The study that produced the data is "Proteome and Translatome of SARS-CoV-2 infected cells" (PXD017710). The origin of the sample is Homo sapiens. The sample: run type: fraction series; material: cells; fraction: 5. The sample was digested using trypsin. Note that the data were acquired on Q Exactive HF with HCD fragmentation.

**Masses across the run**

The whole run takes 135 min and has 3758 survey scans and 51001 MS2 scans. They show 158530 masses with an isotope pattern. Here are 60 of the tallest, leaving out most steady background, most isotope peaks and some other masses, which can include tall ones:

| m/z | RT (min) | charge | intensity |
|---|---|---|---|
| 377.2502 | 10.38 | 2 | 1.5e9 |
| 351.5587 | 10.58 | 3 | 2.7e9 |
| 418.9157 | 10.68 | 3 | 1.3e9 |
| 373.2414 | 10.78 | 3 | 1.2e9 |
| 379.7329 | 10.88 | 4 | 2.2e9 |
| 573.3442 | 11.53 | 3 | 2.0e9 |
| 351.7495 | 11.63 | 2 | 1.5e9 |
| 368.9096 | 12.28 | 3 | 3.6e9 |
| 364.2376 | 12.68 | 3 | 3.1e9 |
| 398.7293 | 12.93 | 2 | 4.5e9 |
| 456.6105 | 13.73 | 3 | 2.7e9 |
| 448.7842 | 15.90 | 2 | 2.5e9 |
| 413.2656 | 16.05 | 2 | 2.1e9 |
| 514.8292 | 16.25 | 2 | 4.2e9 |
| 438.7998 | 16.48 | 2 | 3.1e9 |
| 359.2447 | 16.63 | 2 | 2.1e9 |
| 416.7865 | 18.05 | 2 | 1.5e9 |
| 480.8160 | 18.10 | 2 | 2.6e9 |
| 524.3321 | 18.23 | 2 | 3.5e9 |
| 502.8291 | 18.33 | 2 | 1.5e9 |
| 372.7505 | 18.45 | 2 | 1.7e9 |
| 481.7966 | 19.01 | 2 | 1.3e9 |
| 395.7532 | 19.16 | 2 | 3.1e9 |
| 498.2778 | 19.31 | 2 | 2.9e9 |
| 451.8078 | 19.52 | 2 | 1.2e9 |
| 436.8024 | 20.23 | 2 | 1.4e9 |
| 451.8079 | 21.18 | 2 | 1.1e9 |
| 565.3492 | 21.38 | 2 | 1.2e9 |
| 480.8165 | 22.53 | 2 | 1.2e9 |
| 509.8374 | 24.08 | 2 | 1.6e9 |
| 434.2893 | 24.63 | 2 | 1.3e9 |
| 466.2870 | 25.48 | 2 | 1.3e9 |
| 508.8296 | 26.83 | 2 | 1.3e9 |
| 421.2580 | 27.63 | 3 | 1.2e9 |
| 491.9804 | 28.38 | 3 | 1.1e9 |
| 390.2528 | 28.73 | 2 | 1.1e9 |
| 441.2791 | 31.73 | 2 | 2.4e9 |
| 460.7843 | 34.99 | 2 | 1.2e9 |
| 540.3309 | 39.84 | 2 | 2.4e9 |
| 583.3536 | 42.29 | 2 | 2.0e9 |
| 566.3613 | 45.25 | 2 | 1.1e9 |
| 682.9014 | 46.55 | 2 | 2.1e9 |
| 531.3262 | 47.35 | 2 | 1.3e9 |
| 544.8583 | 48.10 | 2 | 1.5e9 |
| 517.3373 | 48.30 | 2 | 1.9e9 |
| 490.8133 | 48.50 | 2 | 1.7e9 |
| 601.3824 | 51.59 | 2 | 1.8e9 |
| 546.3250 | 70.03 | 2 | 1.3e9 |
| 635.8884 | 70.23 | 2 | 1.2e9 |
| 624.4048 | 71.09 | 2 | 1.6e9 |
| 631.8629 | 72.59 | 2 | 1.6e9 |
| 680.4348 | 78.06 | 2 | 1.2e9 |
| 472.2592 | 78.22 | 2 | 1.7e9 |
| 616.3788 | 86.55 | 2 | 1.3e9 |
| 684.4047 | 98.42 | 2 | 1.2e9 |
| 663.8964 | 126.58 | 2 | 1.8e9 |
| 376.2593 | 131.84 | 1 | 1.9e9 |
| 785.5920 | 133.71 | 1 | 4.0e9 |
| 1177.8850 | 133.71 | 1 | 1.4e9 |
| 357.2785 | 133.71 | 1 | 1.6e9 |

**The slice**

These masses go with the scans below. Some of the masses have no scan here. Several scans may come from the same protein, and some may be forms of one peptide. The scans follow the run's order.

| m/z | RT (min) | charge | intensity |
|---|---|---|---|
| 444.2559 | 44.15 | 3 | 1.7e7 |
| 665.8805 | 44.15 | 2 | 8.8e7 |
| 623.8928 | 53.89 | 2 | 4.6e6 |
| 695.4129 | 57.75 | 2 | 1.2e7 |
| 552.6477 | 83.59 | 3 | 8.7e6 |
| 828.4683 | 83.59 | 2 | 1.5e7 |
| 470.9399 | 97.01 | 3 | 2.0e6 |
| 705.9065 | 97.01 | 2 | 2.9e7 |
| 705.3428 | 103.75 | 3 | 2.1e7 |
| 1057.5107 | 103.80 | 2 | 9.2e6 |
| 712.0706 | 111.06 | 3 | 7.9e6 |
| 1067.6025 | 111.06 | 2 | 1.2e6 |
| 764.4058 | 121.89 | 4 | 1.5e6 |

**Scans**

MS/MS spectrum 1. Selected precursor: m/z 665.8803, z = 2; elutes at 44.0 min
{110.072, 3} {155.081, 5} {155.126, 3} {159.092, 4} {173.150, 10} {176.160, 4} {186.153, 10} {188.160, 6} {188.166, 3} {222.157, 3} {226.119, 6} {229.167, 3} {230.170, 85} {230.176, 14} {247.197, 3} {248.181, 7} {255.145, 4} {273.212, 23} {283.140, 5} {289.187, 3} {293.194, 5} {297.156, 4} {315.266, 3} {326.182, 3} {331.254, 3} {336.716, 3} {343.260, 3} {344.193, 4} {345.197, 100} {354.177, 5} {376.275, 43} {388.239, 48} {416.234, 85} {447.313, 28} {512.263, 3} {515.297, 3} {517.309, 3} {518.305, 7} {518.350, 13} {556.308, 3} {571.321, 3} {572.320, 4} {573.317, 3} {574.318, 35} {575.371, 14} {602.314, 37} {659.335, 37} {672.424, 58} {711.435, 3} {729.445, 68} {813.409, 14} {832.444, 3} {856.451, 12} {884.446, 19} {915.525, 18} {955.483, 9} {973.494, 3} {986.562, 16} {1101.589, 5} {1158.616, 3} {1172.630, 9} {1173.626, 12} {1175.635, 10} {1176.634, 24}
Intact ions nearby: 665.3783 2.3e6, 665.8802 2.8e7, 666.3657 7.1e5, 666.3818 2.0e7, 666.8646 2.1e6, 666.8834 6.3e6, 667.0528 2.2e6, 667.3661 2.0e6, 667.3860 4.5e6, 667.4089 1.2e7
Assigned peaks: 376.275 is y1; 447.313 is y2; 518.350 is y3; 575.371 is y4; 672.424 is y5; 336.716 is y5²⁺; 729.445 is y6; 915.525 is y7; 986.562 is y8; 345.197 is b1; 416.234 is b2; 602.314 is b3; 659.335 is b4; 813.409 is b6; 884.446 is b7; 955.483 is b8; 388.239 is a2; 574.318 is a3; 856.451 is a7; 155.081 is internal GP; 226.119 is internal PGA; 283.140 is internal GPGA; 297.156 is internal PGAA; 159.092 is immonium W; 230.170 is intact tag
Interpretation: [TMT6plex]-DAWGPGAAK[TMT6plex]
Assignment confidence: 0.99
Protein: Transferrin receptor protein 1 (TFRC, P02786) (or a close relative)

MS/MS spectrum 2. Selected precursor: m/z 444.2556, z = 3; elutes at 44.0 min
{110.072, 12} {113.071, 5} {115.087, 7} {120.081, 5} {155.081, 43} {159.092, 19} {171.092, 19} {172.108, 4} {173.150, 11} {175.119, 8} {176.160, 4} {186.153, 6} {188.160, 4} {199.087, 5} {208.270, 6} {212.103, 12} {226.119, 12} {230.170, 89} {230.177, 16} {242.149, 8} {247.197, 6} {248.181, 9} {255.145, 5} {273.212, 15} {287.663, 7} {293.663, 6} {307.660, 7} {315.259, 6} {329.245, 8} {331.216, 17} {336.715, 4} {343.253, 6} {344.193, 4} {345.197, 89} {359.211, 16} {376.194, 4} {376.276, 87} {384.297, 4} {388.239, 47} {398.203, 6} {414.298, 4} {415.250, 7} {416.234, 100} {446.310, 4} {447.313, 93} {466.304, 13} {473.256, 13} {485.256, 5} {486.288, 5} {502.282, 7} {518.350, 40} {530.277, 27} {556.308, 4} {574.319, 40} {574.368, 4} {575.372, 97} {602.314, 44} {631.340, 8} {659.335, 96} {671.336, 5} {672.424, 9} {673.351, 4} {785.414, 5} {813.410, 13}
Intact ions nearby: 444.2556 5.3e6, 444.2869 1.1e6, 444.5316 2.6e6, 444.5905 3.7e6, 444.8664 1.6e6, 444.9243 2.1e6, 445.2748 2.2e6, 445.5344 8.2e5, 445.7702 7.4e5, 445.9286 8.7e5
The same neutral mass as scan 1, at another charge and at about the same time. Shared peaks include that scan's b4, b6, y1, y2, y3, y4, y5 and y5²⁺.
Assigned peaks: 376.276 is y1; 447.313 is y2; 518.350 is y3; 575.372 is y4; 672.424 is y5; 336.715 is y5²⁺; 345.197 is b1; 416.234 is b2; 602.314 is b3; 659.335 is b4; 813.410 is b6; 388.239 is a2; 574.319 is a3; 631.340 is a4; 785.414 is a6; 155.081 is internal GP; 212.103 is internal GPG; 226.119 is internal PGA; 159.092 is immonium W; 230.170 is intact tag
Interpretation: [TMT6plex]-DAWGPGAAK[TMT6plex]
Assignment confidence: 0.99
Protein: Transferrin receptor protein 1 (TFRC, P02786) (or a close relative)

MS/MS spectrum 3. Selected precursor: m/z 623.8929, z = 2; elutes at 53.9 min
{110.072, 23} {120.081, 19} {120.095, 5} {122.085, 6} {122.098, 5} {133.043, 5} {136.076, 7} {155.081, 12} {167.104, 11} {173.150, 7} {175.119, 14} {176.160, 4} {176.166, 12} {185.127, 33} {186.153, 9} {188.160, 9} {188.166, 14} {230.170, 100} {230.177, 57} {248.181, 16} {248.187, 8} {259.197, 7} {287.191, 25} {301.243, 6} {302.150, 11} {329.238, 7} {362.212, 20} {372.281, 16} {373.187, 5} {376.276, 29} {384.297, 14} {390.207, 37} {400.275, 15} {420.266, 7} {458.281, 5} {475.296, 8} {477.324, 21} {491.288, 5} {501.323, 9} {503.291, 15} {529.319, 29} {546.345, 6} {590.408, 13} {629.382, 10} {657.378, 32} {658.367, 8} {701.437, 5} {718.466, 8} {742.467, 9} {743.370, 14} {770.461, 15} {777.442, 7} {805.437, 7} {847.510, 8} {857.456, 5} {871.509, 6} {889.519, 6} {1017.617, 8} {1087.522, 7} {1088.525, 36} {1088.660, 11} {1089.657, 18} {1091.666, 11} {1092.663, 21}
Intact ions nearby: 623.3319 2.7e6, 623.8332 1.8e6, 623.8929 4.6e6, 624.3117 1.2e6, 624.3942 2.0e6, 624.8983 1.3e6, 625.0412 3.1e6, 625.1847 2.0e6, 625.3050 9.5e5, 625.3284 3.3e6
Assigned peaks: 376.276 is y1; 477.324 is y2; 590.408 is y3; 718.466 is y4; 847.510 is y5; 287.191 is b1; 400.275 is b2; 529.319 is b3; 657.378 is b4; 770.461 is b5; 871.509 is b6; 701.437 is y4-NH3; 259.197 is a1; 372.281 is a2; 501.323 is a3; 629.382 is a4; 742.467 is a5; 230.170 is intact tag
Interpretation: [TMT6plex]-GLEQLTK[TMT6plex]
Assignment confidence: 0.99
Protein: 1-phosphatidylinositol 4,5-bisphosphate phosphodiesterase beta-1 (PLCB1, Q9NQ66)

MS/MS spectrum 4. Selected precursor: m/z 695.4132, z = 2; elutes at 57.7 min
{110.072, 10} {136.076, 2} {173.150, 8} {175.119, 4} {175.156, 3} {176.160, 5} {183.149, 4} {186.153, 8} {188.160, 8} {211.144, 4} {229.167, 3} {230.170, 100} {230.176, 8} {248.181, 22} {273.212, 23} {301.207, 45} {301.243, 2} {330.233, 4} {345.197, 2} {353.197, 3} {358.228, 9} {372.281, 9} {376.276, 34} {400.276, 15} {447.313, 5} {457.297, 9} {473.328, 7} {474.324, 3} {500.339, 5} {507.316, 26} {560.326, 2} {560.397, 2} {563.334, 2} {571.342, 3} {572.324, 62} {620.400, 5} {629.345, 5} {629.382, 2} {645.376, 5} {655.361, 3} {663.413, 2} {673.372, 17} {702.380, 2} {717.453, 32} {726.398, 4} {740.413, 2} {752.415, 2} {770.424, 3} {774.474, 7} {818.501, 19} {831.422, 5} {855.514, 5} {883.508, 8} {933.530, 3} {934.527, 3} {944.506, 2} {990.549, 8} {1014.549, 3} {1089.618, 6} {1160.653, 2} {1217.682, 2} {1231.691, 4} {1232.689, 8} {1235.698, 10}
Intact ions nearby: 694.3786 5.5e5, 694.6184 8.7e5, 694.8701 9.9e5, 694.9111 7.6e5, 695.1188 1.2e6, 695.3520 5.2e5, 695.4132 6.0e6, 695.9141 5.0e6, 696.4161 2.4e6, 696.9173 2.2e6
Assigned peaks: 376.276 is y1; 507.316 is y2; 620.400 is y3; 717.453 is y4; 818.501 is y5; 933.530 is y6; 990.549 is y7; 1089.618 is y8; 301.207 is b1; 400.276 is b2; 457.297 is b3; 572.324 is b4; 673.372 is b5; 770.424 is b6; 883.508 is b7; 1014.549 is b8; 655.361 is b5-H2O; 752.415 is b6-H2O; 273.212 is a1; 372.281 is a2; 645.376 is a5; 855.514 is a7; 183.149 is internal PI-CO; 211.144 is internal PI; 230.170 is intact tag; 934.527 is y6 isotope
Interpretation: [TMT6plex]-AVGDTPIMK[TMT6plex]
Assignment confidence: 0.99
Protein: Ubiquitin-like protein ATG12 (ATG12, O94817)

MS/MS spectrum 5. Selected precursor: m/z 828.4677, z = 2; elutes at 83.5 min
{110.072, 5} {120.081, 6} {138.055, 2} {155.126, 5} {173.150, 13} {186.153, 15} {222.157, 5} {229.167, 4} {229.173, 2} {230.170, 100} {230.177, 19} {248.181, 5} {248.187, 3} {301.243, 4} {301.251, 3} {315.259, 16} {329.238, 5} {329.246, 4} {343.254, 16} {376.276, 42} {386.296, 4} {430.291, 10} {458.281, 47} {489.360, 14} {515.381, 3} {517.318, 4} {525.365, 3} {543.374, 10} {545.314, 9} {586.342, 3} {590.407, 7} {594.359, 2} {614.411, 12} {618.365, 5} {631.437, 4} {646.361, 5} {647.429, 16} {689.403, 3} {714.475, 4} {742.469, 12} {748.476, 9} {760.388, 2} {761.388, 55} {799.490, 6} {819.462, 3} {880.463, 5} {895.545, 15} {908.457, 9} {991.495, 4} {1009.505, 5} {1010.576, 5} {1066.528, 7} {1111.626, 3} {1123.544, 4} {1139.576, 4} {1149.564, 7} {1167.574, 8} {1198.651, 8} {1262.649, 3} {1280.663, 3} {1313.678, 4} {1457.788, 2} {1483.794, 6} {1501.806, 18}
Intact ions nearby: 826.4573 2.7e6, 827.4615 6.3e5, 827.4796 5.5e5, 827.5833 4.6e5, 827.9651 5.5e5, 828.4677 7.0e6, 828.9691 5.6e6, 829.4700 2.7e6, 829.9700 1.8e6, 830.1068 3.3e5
Assigned peaks: 376.276 is y1; 489.360 is y2; 590.407 is y3; 647.429 is y4; 748.476 is y5; 895.545 is y6; 1010.576 is y7; 1111.626 is y8; 1198.651 is y9; 1313.678 is y10; 343.254 is b1; 458.281 is b2; 545.314 is b3; 646.361 is b4; 761.388 is b5; 908.457 is b6; 1009.505 is b7; 1066.528 is b8; 1167.574 is b9; 1280.663 is b10; 991.495 is b7-H2O; 1149.564 is b9-H2O; 1262.649 is b10-H2O; 315.259 is a1; 430.291 is a2; 517.318 is a3; 618.365 is a4; 880.463 is a6; 1139.576 is a9; 819.462 is precursor-H2O²⁺; 120.081 is immonium F; 230.170 is intact tag
Interpretation: [TMT6plex]-LDSTDFTGTIK[TMT6plex]
Assignment confidence: 0.99
Protein: Transferrin receptor protein 1 (TFRC, P02786)

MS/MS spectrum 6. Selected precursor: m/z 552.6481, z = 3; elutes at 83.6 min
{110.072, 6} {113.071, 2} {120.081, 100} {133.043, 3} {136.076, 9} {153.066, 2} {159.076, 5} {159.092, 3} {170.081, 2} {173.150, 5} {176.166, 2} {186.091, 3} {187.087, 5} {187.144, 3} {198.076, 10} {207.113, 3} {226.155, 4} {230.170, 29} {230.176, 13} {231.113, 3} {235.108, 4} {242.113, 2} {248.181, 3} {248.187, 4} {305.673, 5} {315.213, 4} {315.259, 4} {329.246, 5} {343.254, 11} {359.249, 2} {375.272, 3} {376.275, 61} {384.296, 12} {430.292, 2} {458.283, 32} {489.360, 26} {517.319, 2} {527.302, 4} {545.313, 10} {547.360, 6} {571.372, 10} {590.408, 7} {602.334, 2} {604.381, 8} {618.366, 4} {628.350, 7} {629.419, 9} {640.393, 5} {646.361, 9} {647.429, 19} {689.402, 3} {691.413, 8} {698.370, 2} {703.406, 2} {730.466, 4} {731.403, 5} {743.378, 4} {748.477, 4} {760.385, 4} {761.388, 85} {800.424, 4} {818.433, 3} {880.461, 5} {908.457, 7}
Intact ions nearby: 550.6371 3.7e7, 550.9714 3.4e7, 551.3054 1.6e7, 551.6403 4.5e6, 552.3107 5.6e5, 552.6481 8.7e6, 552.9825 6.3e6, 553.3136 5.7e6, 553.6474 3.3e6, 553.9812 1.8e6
Same neutral mass as scan 5, in a different charge state and at about the same time. The peaks in common include scan 5's b4, b5, b6, y1, y2, y3, y4 and y5.
Assigned peaks: 376.275 is y1; 489.360 is y2; 590.408 is y3; 647.429 is y4; 748.477 is y5; 343.254 is b1; 458.283 is b2; 545.313 is b3; 646.361 is b4; 761.388 is b5; 908.457 is b6; 359.249 is y1-NH3; 629.419 is y4-H2O; 315.213 is y4-H2O²⁺; 730.466 is y5-H2O; 527.302 is b3-H2O; 628.350 is b4-H2O; 743.378 is b5-H2O; 315.259 is a1; 517.319 is a3; 618.366 is a4; 880.461 is a6; 159.076 is internal TG; 120.081 is immonium F; 230.170 is intact tag
Interpretation: [TMT6plex]-LDSTDFTGTIK[TMT6plex]
Assignment confidence: 0.99
Protein: Transferrin receptor protein 1 (TFRC, P02786)

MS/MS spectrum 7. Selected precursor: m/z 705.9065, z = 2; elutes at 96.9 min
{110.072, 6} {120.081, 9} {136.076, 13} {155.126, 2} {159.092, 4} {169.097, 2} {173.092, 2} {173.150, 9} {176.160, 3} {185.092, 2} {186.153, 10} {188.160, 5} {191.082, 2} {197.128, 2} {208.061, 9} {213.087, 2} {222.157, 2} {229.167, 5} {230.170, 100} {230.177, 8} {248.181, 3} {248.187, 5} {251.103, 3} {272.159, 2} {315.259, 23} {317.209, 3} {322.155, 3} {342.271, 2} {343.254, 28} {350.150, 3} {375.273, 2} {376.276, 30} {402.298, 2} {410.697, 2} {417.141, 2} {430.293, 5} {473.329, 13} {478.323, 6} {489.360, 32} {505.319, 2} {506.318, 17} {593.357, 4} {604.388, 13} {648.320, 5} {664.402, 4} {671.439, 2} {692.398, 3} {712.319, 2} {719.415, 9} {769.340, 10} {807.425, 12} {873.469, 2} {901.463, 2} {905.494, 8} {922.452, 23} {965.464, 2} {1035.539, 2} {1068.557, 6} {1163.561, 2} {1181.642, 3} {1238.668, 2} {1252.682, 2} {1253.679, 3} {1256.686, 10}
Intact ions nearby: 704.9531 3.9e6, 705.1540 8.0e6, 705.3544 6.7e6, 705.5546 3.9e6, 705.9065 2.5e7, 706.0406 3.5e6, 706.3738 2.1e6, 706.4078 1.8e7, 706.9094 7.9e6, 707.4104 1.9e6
Assigned peaks: 376.276 is y1; 489.360 is y2; 604.388 is y3; 719.415 is y4; 905.494 is y5; 1068.557 is y6; 343.254 is b1; 506.318 is b2; 692.398 is b3; 807.425 is b4; 922.452 is b5; 1035.539 is b6; 315.259 is a1; 478.323 is a2; 664.402 is a3; 322.155 is internal YW-CO; 350.150 is internal YW; 417.141 is internal WDD; 136.076 is immonium Y; 159.092 is immonium W; 230.170 is intact tag
Interpretation: [TMT6plex]-LYWDDLK[TMT6plex]
Assignment confidence: 0.99
Protein: Transferrin receptor protein 1 (TFRC, P02786)

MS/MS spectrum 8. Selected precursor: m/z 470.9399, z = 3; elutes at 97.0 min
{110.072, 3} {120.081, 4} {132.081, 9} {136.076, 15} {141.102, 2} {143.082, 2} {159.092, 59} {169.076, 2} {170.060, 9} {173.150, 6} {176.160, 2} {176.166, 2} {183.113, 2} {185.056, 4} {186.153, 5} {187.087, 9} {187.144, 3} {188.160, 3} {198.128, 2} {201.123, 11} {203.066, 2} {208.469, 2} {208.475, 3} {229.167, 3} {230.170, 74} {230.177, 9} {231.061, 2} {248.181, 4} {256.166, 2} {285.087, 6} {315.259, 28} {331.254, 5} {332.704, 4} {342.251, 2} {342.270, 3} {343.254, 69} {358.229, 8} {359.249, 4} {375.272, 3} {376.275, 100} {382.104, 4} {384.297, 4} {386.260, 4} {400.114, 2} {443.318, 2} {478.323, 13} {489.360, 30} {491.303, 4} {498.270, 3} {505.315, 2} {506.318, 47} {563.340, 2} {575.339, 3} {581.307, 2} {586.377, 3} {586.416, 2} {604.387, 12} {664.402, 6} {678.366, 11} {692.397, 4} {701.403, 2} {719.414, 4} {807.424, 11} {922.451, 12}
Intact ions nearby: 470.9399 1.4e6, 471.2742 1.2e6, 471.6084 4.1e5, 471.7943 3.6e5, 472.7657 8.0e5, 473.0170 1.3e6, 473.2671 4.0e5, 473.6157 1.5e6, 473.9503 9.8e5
The same neutral mass as scan 7, in a different charge state and at about the same time. Recurring here: that scan's b2, b3, b4, b5, y1, y2, y3 and y4.
Assigned peaks: 376.275 is y1; 489.360 is y2; 604.387 is y3; 719.414 is y4; 343.254 is b1; 506.318 is b2; 692.397 is b3; 807.424 is b4; 922.451 is b5; 359.249 is y1-NH3; 586.377 is y3-H2O; 701.403 is y4-H2O; 315.259 is a1; 478.323 is a2; 664.402 is a3; 203.066 is internal DD-CO; 231.061 is internal DD; 136.076 is immonium Y; 159.092 is immonium W; 230.170 is intact tag
Interpretation: [TMT6plex]-LYWDDLK[TMT6plex]
Assignment confidence: 0.99
Protein: Transferrin receptor protein 1 (TFRC, P02786)

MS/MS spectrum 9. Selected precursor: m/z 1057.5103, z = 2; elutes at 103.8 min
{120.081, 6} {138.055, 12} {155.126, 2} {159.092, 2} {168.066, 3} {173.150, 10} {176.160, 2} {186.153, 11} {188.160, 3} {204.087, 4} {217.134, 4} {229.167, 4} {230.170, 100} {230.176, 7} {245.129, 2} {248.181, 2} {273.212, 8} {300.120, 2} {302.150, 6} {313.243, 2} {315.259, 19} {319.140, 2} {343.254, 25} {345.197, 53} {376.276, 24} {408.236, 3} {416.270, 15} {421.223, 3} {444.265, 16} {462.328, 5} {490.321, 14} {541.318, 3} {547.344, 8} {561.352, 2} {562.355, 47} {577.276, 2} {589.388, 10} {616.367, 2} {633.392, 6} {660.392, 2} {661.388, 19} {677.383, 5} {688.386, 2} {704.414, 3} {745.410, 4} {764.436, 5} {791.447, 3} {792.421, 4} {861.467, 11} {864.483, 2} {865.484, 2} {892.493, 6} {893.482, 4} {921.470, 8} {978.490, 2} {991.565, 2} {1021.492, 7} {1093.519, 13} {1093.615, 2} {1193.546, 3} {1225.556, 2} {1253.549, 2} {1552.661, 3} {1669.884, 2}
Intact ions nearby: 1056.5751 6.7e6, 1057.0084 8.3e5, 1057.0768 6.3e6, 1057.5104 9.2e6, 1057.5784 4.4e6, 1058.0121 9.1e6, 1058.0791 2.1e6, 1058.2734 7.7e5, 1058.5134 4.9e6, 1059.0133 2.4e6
Assigned peaks: 376.276 is y1; 562.355 is y2; 677.383 is y3; 861.467 is y5; 1021.492 is y6; 1193.546 is y8; 343.254 is b1; 490.321 is b2; 547.344 is b3; 661.388 is b4; 792.421 is b5; 921.470 is b6; 978.490 is b7; 1093.519 is b8; 1253.549 is b9; 1552.661 is b12; 315.259 is a1; 462.328 is a2; 633.392 is a4; 764.436 is a5; 1225.556 is a9; 300.120 is internal PSD; 319.140 is internal FGN; 120.081 is immonium F; 159.092 is immonium W; 230.170 is intact tag
Interpretation: [TMT6plex]-LFGNMEGDC[Carbamidomethyl]PSDWK[TMT6plex]
Assignment confidence: 0.99
Protein: Transferrin receptor protein 1 (TFRC, P02786)

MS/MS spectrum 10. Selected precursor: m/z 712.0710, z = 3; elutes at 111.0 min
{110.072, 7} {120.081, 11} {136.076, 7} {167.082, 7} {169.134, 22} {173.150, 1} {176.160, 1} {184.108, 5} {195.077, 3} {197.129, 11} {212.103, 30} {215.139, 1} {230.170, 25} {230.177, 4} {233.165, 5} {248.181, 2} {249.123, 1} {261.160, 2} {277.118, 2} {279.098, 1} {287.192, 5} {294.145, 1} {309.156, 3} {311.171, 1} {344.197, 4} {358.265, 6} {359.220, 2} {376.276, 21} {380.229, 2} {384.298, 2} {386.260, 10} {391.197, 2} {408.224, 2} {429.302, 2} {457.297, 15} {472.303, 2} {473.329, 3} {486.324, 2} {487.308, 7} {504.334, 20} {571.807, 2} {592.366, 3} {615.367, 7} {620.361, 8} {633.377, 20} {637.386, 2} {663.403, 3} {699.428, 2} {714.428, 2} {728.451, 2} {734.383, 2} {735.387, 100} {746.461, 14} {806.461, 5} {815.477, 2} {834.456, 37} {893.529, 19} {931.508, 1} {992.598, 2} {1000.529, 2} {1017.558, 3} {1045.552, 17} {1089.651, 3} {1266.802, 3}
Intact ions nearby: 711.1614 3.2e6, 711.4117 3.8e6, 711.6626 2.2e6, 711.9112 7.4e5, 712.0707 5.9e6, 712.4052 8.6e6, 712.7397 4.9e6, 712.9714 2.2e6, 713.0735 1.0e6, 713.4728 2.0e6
Assigned peaks: 376.276 is y1; 504.334 is y2; 633.377 is y3; 746.461 is y4; 893.529 is y5; 992.598 is y6; 1089.651 is y7; 287.192 is b1; 386.260 is b2; 457.297 is b3; 620.361 is b4; 735.387 is b5; 834.456 is b6; 931.508 is b7; 1045.552 is b8; 486.324 is y2-H2O; 487.308 is y2-NH3; 615.367 is y3-H2O; 728.451 is y4-H2O; 358.265 is a2; 429.302 is a3; 592.366 is a4; 806.461 is a6; 1017.558 is a8; 169.134 is internal VP-CO; 184.108 is internal PN-CO; 197.129 is internal VP; 212.103 is internal PN; 233.165 is internal FL-CO; 261.160 is internal FL; 279.098 is internal YD; 309.156 is internal PNP; 311.171 is internal VPN; 344.197 is internal PVF; 408.224 is internal VPNP; 120.081 is immonium F; 136.076 is immonium Y; 230.170 is intact tag
Interpretation: [TMT6plex]-GVAYDVPNPVFLEQK[TMT6plex]
Assignment confidence: 0.99
Protein: Lanosterol 14-alpha demethylase (CYP51A1, Q16850)

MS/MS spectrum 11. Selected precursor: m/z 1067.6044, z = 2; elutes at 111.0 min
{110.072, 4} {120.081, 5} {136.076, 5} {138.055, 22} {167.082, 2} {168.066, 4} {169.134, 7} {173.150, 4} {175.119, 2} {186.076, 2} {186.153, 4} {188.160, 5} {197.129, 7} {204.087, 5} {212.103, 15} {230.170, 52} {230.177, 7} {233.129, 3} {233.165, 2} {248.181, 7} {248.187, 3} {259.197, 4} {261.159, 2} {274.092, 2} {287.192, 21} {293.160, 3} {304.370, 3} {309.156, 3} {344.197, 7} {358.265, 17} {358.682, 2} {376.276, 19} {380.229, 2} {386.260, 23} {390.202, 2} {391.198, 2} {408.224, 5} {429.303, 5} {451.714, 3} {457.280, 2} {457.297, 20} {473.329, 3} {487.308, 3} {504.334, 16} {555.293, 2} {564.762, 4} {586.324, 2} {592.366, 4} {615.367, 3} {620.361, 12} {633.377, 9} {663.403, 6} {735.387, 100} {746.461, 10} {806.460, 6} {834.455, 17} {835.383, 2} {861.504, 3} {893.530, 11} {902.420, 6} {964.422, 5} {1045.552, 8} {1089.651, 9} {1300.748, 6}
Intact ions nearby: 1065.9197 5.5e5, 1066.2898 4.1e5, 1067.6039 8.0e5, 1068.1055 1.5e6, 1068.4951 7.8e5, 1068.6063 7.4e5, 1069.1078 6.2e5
Same neutral mass as scan 10, in a different charge state and at about the same time. Shared peaks include that scan's b6, b8, y1, y2, y3, y4, y5 and y7.
Assigned peaks: 376.276 is y1; 504.334 is y2; 633.377 is y3; 746.461 is y4; 893.530 is y5; 1089.651 is y7; 1300.748 is y9; 287.192 is b1; 386.260 is b2; 457.297 is b3; 620.361 is b4; 735.387 is b5; 834.455 is b6; 1045.552 is b8; 487.308 is y2-NH3; 615.367 is y3-H2O; 259.197 is a1; 358.265 is a2; 429.303 is a3; 592.366 is a4; 806.460 is a6; 169.134 is internal VP-CO; 197.129 is internal VP; 212.103 is internal PN; 233.165 is internal FL-CO; 261.159 is internal FL; 309.156 is internal PNP; 344.197 is internal PVF; 390.202 is internal FLE; 408.224 is internal VPNP; 457.280 is internal PVFL; 555.293 is internal PNPVF; 586.324 is internal PVFLE; 120.081 is immonium F; 136.076 is immonium Y; 230.170 is intact tag
Interpretation: [TMT6plex]-GVAYDVPNPVFLEQK[TMT6plex]
Assignment confidence: 0.99
Protein: Lanosterol 14-alpha demethylase (CYP51A1, Q16850)

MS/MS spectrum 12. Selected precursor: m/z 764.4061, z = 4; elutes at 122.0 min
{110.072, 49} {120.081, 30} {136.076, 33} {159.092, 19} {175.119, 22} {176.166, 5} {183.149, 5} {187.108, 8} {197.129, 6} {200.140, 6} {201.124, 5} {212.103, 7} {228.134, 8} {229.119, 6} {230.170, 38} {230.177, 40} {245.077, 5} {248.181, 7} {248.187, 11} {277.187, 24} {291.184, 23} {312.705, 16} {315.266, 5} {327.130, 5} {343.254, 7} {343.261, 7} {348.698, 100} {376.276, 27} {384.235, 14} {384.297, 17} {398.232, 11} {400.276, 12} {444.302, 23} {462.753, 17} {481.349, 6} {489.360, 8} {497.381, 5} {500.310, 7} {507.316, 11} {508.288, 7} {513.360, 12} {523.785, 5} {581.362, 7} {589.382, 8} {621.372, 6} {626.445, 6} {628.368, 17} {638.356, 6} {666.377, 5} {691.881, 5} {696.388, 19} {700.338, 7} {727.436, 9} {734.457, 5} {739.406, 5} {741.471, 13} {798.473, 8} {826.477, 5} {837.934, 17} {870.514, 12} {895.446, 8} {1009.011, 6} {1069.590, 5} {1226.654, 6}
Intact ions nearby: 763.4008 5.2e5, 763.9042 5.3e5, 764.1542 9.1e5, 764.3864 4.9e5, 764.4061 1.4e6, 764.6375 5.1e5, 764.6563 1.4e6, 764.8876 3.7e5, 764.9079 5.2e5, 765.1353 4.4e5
Assigned peaks: 175.119 is y1; 508.288 is y4; 621.372 is y5; 734.457 is y6; 1226.654 is y10; 691.881 is y11²⁺; 837.934 is y13²⁺; 895.446 is y14²⁺; 1009.011 is y16²⁺; 343.254 is b1; 444.302 is b2; 581.362 is b3; 291.184 is b3²⁺; 696.388 is b4; 348.698 is b4²⁺; 398.232 is b5²⁺; 462.753 is b6²⁺; 523.785 is y9-NH3²⁺; 200.140 is internal LN-CO; 201.124 is internal LS; 228.134 is internal LN; 229.119 is internal VE; 110.072 is immonium H; 120.081 is immonium F; 136.076 is immonium Y; 230.170 is intact tag
Interpretation: [TMT6plex]-LTHDVELNLDYERYNSQLLSFVR at M+1
Assignment confidence: 0.99
Protein: Transferrin receptor protein 1 (TFRC, P02786)

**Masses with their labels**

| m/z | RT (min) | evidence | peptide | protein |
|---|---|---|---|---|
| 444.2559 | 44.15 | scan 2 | [TMT6plex]-DAWGPGAAK[TMT6plex] | TFRC (or a close relative) |
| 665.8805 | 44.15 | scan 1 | [TMT6plex]-DAWGPGAAK[TMT6plex] | TFRC (or a close relative) |
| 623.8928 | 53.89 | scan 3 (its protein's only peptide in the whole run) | [TMT6plex]-GLEQLTK[TMT6plex] | PLCB1 (rests on one peptide) |
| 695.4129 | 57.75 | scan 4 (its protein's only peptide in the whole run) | [TMT6plex]-AVGDTPIMK[TMT6plex] | ATG12 (rests on one peptide) |
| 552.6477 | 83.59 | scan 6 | [TMT6plex]-LDSTDFTGTIK[TMT6plex] | TFRC |
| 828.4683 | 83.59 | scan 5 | [TMT6plex]-LDSTDFTGTIK[TMT6plex] | TFRC |
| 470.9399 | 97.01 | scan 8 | [TMT6plex]-LYWDDLK[TMT6plex] | TFRC |
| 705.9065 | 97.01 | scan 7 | [TMT6plex]-LYWDDLK[TMT6plex] | TFRC |
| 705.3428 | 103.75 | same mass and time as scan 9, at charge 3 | [TMT6plex]-LFGNMEGDC[Carbamidomethyl]PSDWK[TMT6plex] | TFRC |
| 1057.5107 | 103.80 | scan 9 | [TMT6plex]-LFGNMEGDC[Carbamidomethyl]PSDWK[TMT6plex] | TFRC |
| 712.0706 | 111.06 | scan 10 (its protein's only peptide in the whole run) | [TMT6plex]-GVAYDVPNPVFLEQK[TMT6plex] | CYP51A1 (rests on one peptide) |
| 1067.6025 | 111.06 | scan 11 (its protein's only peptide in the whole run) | [TMT6plex]-GVAYDVPNPVFLEQK[TMT6plex] | CYP51A1 (rests on one peptide) |
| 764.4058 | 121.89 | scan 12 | [TMT6plex]-LTHDVELNLDYERYNSQLLSFVR at M+1 | TFRC |

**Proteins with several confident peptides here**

- Scans 1, 2, 5, 6, 7, 8, 9 and 12: 5 peptides of Transferrin receptor protein 1 (TFRC, P02786). These scans cover residues 122-128, 135-145, 345-358, 410-418 and 601-623 of its 760 residues. 1 of the peptides could also come from a close relative.